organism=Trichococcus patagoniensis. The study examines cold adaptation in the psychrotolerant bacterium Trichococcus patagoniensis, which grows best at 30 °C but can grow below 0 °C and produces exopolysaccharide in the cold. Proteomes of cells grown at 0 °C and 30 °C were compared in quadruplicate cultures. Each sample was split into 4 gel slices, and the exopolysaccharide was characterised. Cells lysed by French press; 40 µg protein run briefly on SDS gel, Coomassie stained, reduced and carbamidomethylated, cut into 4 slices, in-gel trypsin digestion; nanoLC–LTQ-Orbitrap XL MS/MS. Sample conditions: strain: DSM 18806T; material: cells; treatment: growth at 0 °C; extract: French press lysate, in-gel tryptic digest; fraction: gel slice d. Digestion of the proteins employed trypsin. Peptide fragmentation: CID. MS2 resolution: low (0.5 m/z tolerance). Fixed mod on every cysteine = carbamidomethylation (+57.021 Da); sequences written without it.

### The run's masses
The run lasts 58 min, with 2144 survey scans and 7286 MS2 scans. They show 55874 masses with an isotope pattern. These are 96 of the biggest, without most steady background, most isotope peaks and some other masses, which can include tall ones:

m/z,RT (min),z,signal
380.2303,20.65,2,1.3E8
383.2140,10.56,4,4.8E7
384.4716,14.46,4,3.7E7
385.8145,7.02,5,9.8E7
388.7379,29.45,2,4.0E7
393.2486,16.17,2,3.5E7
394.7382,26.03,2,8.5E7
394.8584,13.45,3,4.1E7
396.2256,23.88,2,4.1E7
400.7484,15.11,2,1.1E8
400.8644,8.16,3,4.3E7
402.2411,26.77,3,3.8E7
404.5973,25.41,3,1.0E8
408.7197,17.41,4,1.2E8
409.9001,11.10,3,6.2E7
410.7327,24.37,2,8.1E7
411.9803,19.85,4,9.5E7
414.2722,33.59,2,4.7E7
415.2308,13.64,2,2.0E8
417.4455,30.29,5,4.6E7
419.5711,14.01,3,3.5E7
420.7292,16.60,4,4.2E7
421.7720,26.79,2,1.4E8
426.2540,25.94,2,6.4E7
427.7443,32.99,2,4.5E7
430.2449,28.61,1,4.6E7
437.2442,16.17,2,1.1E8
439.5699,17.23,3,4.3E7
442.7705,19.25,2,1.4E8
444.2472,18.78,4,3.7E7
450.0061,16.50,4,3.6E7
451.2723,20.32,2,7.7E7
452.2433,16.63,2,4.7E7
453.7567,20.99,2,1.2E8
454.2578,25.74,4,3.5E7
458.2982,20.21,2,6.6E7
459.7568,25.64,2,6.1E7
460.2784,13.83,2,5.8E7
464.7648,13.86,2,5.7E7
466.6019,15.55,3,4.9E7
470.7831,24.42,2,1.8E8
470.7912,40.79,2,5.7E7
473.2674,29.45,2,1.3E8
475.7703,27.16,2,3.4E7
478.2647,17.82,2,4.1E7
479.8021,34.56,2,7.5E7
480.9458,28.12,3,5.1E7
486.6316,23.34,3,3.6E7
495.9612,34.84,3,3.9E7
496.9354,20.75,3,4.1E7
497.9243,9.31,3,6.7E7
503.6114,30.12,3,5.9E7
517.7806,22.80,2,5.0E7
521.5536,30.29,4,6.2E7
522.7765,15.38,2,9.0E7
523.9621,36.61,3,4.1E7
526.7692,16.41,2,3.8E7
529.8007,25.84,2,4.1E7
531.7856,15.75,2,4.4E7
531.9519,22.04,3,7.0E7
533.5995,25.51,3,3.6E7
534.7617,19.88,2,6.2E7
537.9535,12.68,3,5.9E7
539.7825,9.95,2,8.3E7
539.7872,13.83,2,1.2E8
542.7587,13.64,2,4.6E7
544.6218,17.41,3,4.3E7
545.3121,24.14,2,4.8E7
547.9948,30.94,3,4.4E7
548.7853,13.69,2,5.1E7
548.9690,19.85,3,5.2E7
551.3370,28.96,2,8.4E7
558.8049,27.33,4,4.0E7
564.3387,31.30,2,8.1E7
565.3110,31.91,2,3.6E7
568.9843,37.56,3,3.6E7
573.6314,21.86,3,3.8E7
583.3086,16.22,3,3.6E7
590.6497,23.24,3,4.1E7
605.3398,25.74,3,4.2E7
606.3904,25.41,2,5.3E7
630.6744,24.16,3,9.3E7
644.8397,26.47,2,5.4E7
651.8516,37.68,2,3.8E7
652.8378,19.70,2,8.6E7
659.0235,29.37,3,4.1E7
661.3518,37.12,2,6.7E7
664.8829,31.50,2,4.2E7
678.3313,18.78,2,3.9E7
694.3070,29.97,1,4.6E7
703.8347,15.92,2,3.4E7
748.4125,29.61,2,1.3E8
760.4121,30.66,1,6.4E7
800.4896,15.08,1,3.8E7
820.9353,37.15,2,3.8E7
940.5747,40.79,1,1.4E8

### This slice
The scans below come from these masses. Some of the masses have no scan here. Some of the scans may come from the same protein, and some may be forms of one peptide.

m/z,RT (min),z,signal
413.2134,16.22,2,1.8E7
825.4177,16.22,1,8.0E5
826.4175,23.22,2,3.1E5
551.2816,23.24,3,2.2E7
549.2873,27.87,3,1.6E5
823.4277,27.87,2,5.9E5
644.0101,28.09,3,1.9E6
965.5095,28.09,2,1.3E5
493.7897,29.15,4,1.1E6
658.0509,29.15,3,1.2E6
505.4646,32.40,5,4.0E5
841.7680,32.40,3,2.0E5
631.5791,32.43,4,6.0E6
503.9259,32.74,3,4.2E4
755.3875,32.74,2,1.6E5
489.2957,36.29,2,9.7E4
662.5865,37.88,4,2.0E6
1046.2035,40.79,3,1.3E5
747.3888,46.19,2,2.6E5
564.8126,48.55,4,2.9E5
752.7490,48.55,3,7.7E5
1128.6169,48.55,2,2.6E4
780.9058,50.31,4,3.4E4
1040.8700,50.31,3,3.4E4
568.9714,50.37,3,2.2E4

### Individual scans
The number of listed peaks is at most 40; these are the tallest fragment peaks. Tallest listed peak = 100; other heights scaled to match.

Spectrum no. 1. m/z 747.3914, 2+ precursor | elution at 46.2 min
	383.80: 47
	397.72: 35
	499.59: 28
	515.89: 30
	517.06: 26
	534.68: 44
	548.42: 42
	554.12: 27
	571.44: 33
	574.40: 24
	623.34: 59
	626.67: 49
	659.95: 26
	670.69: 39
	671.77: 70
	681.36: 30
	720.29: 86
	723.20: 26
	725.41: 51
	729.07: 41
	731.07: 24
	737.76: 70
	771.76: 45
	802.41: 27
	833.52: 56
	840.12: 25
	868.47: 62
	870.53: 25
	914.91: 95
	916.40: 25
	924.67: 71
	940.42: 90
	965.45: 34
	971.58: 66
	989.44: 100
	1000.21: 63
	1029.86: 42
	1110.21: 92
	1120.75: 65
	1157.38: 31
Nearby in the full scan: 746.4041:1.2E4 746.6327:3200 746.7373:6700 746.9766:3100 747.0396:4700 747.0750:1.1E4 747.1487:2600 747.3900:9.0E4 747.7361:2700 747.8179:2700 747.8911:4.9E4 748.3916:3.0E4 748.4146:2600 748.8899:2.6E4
Putative IDs:
- AAVAAGLEGMESIFK (probable, 90%)
Source protein: Large ribosomal subunit protein uL10 (rplJ, A0A2T5IJD6)
Peak labels:
- y5, 623.34
- y8, 940.42
- y10, 1110.21
- y12(2+), 626.67
- b5, 383.80
- b7, 554.12
- b11, 1000.21

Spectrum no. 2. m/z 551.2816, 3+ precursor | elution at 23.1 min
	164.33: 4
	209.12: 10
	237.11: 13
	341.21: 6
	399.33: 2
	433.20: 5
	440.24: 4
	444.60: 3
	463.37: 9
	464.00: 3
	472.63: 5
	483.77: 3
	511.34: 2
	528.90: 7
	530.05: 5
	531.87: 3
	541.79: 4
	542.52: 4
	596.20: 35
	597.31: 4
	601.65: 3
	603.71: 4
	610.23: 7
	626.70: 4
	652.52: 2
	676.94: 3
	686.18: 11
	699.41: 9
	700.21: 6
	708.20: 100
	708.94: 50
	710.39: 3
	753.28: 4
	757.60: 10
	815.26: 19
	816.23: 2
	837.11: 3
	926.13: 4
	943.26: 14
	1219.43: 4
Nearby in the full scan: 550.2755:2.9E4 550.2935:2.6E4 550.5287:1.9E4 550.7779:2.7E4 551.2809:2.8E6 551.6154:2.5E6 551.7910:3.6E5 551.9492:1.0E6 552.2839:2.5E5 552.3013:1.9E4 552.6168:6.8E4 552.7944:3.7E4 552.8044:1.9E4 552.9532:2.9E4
Putative IDs:
- HVPVYIQEDMVGHK (secure, 99%)
Source protein: Small ribosomal subunit protein uS19 (rpsS, A0A2T5IP91)
Peak labels:
- y3, 341.21
- y4, 440.24
- y6, 686.18
- y7, 815.26
- y8, 943.26
- y9(2+), 528.90
- y10, 1219.43
- y10(2+), 610.23
- y12(2+), 708.20
- y13(2+), 757.60
- b2, 237.11
- b4, 433.20
- b5, 596.20
- b8(2+), 483.77
- b13(2+), 753.28
- y8-H2O(2+), 463.37
- y12-H2O(2+), 699.41
- a2, 209.12
- b5 iso1, 597.31
- y7 iso1, 816.23

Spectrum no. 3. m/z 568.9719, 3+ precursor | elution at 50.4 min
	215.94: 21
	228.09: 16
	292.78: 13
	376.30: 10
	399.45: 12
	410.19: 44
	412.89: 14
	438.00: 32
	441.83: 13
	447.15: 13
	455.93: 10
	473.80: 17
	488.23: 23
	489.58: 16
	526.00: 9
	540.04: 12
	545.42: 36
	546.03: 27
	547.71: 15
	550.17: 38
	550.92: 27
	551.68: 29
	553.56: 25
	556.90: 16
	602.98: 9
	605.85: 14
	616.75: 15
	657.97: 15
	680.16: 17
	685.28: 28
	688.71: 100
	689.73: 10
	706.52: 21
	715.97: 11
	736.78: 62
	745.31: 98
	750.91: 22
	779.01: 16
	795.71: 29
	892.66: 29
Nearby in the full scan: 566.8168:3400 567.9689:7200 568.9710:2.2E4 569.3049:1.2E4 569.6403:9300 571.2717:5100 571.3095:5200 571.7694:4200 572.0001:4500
Putative IDs: not identified

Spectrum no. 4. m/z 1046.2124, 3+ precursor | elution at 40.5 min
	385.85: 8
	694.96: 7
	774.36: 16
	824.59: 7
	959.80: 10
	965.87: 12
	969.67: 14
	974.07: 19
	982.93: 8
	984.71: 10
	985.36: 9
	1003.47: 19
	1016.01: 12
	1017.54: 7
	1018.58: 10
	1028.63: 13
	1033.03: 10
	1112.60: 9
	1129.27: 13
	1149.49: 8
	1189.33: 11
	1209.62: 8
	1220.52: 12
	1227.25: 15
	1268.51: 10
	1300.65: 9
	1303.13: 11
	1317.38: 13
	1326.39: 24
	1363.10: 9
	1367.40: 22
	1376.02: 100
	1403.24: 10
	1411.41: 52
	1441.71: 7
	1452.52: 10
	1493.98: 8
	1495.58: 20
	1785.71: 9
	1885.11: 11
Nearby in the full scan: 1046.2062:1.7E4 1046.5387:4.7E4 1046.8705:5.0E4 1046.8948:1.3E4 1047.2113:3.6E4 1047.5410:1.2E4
Putative IDs:
- AAVAAGLEGM[Oxidation]ESIFKGPTAVAFSSEDVVAPAK (probable, 90%)
Source protein: Large ribosomal subunit protein uL10 (rplJ, A0A2T5IJD6)
Peak labels:
- y11, 1149.49
- y12, 1220.52
- y20(2+), 1017.54
- y29(3+), 965.87
- b28(2+), 1376.02
- b29(2+), 1411.41
- b31(2+), 1495.58
- b28-H2O(2+), 1367.40
- y10-NH3 or b21-H2O(2+), 985.36
- b26-H2O(2+) or b26-NH3(2+), 1268.51

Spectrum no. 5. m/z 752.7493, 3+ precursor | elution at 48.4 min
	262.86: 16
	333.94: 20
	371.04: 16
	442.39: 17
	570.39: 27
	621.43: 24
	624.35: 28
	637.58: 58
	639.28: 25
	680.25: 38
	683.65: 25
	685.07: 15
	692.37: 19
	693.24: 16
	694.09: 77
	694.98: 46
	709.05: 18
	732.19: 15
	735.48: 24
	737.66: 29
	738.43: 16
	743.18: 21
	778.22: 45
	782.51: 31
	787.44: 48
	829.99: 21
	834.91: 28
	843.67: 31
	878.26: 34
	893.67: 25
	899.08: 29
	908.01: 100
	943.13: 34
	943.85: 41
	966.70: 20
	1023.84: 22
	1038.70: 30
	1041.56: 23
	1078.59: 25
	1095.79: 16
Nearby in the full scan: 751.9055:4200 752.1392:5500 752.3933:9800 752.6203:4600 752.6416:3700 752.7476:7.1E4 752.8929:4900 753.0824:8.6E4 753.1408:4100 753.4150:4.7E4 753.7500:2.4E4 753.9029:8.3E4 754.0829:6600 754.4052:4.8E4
Putative IDs:
- LPNREGM[Oxidation]LSM[Oxidation]LLSVLQAPVR (secure, 99%)
Source protein: Large ribosomal subunit protein uL10 (rplJ, A0A2T5IJD6)
Peak labels:
- y3, 371.04
- y4, 442.39
- y5, 570.39
- y6, 683.65
- y7, 782.51
- y10, 1095.79
- y17(2+), 966.70
- y18(2+), 1023.84
- b11(2+), 637.58
- b14(2+), 787.44
- b16(2+), 908.01
- b17(2+), 943.85
- b19(2+), 1041.56
- b15-H2O(2+), 834.91
- b16-H2O(2+), 899.08

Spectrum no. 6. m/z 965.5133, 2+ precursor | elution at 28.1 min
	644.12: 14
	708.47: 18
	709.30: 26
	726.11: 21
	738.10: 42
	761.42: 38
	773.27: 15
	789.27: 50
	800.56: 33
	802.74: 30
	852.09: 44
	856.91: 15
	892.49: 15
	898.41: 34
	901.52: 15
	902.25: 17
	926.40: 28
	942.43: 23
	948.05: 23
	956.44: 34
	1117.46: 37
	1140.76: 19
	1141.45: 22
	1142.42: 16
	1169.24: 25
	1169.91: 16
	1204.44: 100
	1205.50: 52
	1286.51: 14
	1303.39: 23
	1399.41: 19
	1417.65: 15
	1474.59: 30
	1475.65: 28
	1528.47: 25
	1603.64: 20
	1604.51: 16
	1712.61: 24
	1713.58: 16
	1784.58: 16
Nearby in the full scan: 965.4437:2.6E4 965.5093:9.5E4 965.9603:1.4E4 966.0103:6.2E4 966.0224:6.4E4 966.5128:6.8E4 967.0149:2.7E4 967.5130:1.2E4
Putative IDs:
- GGIVEGNVSSKEEIEALAK (secure, 99%)
Source protein: Large ribosomal subunit protein uL10 (rplJ, A0A2T5IJD6)
Peak labels:
- y6, 644.12
- y7, 773.27
- y8, 902.25
- y10, 1117.46
- y11, 1204.44
- y12, 1303.39
- y13, 1417.65
- y14, 1474.59
- y14(2+), 738.10
- y15, 1603.64
- y15(2+), 802.74
- y16(2+), 852.09
- b8, 726.11
- b13, 1286.51
- b14, 1399.41
- b15, 1528.47
- b16(2+), 800.56
- b17, 1712.61
- b17(2+), 856.91
- b18(2+), 892.49
- y13(2+) or b8-NH3, 709.30
- precursor-H2O(2+), 956.44
- y11 iso1, 1205.50
- y14 iso1, 1475.65
- y15 iso1, 1604.51
- b17 iso1, 1713.58

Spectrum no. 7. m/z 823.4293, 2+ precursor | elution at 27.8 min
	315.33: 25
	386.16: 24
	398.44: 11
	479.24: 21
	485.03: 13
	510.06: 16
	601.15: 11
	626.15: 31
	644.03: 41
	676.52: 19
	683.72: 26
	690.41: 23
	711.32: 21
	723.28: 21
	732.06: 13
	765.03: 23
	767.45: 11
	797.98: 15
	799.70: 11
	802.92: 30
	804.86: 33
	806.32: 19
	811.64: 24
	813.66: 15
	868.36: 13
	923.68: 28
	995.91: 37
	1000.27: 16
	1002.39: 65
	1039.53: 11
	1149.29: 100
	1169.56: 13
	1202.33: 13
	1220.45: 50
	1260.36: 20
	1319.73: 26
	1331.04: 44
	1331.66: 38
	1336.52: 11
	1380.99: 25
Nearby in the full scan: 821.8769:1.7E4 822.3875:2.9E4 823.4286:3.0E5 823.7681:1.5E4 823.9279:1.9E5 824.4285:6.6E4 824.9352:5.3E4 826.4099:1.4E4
Putative IDs:
- GPTAVAFSSEDVVAPAK (probable, 90%)
Source protein: Large ribosomal subunit protein uL10 (rplJ, A0A2T5IJD6)
Peak labels:
- y3, 315.33
- y4, 386.16
- y5, 485.03
- y10, 1002.39
- y11, 1149.29
- y12, 1220.45
- y13, 1319.73
- b7, 644.03
- b13, 1260.36
- b14, 1331.66
- b6-H2O, 479.24
- b7-H2O, 626.15

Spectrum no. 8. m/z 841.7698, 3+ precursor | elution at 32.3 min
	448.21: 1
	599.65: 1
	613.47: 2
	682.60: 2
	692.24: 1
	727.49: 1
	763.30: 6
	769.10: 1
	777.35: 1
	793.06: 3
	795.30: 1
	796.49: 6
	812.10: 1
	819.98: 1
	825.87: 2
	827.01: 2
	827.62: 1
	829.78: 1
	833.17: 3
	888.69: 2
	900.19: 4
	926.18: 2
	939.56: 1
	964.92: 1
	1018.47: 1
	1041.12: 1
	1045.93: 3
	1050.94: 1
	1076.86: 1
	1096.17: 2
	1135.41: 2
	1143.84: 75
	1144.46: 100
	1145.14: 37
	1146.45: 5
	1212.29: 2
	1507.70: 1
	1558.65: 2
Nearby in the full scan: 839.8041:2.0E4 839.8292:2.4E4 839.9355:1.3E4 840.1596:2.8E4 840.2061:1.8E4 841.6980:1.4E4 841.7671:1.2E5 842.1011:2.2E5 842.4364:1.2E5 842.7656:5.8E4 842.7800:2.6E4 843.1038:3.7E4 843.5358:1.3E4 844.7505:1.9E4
Putative IDs:
- HVPVYIQEDMVGHKLGEFAPTR (probable, 90%)
Source protein: Small ribosomal subunit protein uS19 (rpsS, A0A2T5IP91)
Peak labels:
- y18(2+), 1045.93
- y20(2+), 1144.46

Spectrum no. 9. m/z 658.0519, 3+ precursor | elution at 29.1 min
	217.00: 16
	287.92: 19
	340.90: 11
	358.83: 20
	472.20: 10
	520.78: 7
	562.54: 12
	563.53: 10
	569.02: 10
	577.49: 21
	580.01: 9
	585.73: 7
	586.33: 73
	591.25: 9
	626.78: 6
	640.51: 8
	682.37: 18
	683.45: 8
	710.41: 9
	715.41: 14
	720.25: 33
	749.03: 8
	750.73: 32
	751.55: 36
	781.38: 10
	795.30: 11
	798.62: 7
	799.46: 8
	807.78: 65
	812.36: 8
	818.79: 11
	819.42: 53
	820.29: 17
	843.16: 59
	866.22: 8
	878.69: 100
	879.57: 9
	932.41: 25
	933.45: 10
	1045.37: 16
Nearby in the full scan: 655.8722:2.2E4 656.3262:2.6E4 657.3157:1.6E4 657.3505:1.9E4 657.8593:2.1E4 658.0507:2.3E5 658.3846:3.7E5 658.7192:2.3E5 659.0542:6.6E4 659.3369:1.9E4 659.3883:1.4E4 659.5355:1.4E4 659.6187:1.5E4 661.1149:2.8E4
Putative IDs:
- SEAAIAKKQLLVEELTTK (secure, 99%)
Source protein: Large ribosomal subunit protein uL10 (rplJ, A0A2T5IJD6)
Peak labels:
- y5, 591.25
- y6, 720.25
- y7, 819.42
- y8, 932.41
- y9, 1045.37
- y12(2+), 715.41
- y13(2+), 750.73
- y14(2+), 807.78
- y15(2+), 843.16
- y15(3+), 562.54
- y16(2+), 878.69
- y16(3+), 586.33
- b2, 217.00
- b3, 287.92
- b4, 358.83
- b5, 472.20
- b8, 799.46
- b10(2+), 520.78
- b11(2+), 577.49
- b12(2+), 626.78
- b15(2+), 812.36
- y14-H2O(2+), 798.62
- b4-H2O, 340.90
- b8-H2O, 781.38
- b13-H2O(2+), 682.37
- y7 iso1, 820.29
- y8 iso1, 933.45

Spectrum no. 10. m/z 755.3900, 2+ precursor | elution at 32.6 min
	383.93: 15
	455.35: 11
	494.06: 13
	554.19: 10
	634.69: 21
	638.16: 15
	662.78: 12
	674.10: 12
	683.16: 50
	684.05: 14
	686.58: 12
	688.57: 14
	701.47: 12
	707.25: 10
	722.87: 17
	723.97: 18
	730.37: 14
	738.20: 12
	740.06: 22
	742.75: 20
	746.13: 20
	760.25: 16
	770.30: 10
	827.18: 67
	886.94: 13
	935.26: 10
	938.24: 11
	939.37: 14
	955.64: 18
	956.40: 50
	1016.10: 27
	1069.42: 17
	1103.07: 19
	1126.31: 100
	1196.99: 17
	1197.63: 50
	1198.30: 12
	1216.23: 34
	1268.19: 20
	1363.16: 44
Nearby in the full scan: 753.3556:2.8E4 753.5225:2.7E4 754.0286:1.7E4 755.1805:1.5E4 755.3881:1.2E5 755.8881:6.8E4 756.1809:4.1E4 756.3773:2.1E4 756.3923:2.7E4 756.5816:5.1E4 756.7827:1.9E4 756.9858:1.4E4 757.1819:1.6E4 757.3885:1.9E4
Compared with scan 1, this peptide measures about 16.00 Da heavier. The peaks in common include that scan's b5 and b7. Moved by the same mass, divided by the ion's charge: scan 1's b11 to 1016.10, y8 to 956.40, y10 to 1126.31, y12(2+) to 634.69.
Putative IDs:
- AAVAAGLEGM[Oxidation]ESIFK (secure, 99%)
Source protein: Large ribosomal subunit protein uL10 (rplJ, A0A2T5IJD6)
Peak labels:
- y4, 494.06
- y6, 770.30
- y7, 827.18
- y8, 956.40
- y9, 1069.42
- y10, 1126.31
- y11, 1197.63
- y12, 1268.19
- y12(2+), 634.69
- b5, 383.93
- b7, 554.19
- b8, 683.16
- b9, 740.06
- b11, 1016.10
- b12, 1103.07
- b13, 1216.23
- y8-H2O, 938.24
- b13-H2O, 1198.30
- precursor-H2O(2+), 746.13
- b8 iso1, 684.05

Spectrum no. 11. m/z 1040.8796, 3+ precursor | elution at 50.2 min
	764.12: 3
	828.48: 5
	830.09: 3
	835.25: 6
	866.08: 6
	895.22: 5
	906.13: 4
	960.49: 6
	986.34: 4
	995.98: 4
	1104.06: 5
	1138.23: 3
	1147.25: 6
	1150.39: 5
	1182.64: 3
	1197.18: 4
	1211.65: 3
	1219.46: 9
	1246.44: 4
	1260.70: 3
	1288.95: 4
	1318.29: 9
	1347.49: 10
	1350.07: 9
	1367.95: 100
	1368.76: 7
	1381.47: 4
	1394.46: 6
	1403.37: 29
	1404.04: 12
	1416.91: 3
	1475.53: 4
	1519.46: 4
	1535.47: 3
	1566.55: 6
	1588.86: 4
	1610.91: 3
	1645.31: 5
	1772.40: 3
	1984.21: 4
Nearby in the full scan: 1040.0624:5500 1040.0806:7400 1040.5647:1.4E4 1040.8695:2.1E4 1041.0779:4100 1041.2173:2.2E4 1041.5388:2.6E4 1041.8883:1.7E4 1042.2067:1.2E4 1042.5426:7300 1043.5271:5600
Putative IDs:
- AAVAAGLEGMESIFKGPTAVAFSSEDVVAPAK (probable, 90%)
Source protein: Large ribosomal subunit protein uL10 (rplJ, A0A2T5IJD6)
Peak labels:
- y8, 828.48
- y16, 1588.86
- y24(2+), 1219.46
- b14, 1347.49
- b15, 1475.53
- b18(2+), 866.08
- b24(2+), 1147.25
- b25(2+), 1211.65
- b27(2+), 1318.29
- b28(2+), 1367.95
- b29(2+), 1403.37

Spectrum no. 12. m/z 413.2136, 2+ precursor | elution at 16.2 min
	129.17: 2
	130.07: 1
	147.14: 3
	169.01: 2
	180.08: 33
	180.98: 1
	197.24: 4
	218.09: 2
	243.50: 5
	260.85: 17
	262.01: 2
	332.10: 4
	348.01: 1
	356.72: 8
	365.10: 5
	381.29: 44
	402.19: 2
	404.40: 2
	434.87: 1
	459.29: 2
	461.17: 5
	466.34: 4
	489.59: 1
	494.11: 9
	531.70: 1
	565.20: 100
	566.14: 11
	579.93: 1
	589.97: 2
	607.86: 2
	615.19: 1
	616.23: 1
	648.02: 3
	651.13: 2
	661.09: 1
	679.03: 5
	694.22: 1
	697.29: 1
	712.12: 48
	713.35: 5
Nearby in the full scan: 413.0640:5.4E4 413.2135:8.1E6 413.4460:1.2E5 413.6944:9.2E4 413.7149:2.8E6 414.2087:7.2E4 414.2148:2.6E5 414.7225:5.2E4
Putative IDs:
- IM[Oxidation]AEFAK (secure, 99%)
Source protein: Large ribosomal subunit protein uL10 (rplJ, A0A2T5IJD6)
Peak labels:
- y1, 147.14
- y3, 365.10
- y4, 494.11
- y5, 565.20
- y6, 712.12
- y6(2+), 356.72
- b2, 260.85
- b3, 332.10
- b4, 461.17
- b6, 679.03
- a6, 651.13
- y5 iso1, 566.14

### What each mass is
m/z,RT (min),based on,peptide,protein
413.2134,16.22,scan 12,IM[Oxidation]AEFAK,rplJ
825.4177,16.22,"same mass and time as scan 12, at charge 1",IM[Oxidation]AEFAK,rplJ
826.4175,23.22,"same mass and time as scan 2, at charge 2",HVPVYIQEDMVGHK,rpsS
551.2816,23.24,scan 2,HVPVYIQEDMVGHK,rpsS
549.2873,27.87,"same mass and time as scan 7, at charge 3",GPTAVAFSSEDVVAPAK,rplJ
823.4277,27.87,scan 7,GPTAVAFSSEDVVAPAK,rplJ
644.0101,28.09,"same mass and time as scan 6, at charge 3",GGIVEGNVSSKEEIEALAK,rplJ
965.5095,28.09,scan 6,GGIVEGNVSSKEEIEALAK,rplJ
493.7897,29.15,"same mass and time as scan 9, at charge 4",SEAAIAKKQLLVEELTTK,rplJ
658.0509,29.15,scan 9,SEAAIAKKQLLVEELTTK,rplJ
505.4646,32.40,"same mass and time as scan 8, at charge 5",HVPVYIQEDMVGHKLGEFAPTR,rpsS
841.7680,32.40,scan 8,HVPVYIQEDMVGHKLGEFAPTR,rpsS
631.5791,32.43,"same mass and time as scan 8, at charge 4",HVPVYIQEDMVGHKLGEFAPTR,rpsS
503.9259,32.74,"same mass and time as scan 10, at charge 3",AAVAAGLEGM[Oxidation]ESIFK,rplJ
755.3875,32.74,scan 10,AAVAAGLEGM[Oxidation]ESIFK,rplJ
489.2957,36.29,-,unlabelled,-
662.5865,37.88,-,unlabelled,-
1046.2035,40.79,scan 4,AAVAAGLEGM[Oxidation]ESIFKGPTAVAFSSEDVVAPAK,rplJ
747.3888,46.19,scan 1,AAVAAGLEGMESIFK,rplJ
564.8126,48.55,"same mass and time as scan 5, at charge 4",LPNREGM[Oxidation]LSM[Oxidation]LLSVLQAPVR,rplJ
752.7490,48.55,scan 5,LPNREGM[Oxidation]LSM[Oxidation]LLSVLQAPVR,rplJ
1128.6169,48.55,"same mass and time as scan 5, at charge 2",LPNREGM[Oxidation]LSM[Oxidation]LLSVLQAPVR,rplJ
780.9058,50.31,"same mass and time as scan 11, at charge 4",AAVAAGLEGMESIFKGPTAVAFSSEDVVAPAK,rplJ
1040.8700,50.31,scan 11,AAVAAGLEGMESIFKGPTAVAFSSEDVVAPAK,rplJ
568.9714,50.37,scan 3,unlabelled,-

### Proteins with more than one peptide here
- Scans 1, 4, 5, 6, 7, 9, 10, 11 and 12: 7 peptides of Large ribosomal subunit protein uL10 (rplJ, A0A2T5IJD6). These scans cover residues 2-19, 64-102 and 111-149 of its 166 residues.
- Scans 2 and 8: 2 peptides of Small ribosomal subunit protein uS19 (rpsS, A0A2T5IP91). These scans cover residues 57-78 of its 93 residues.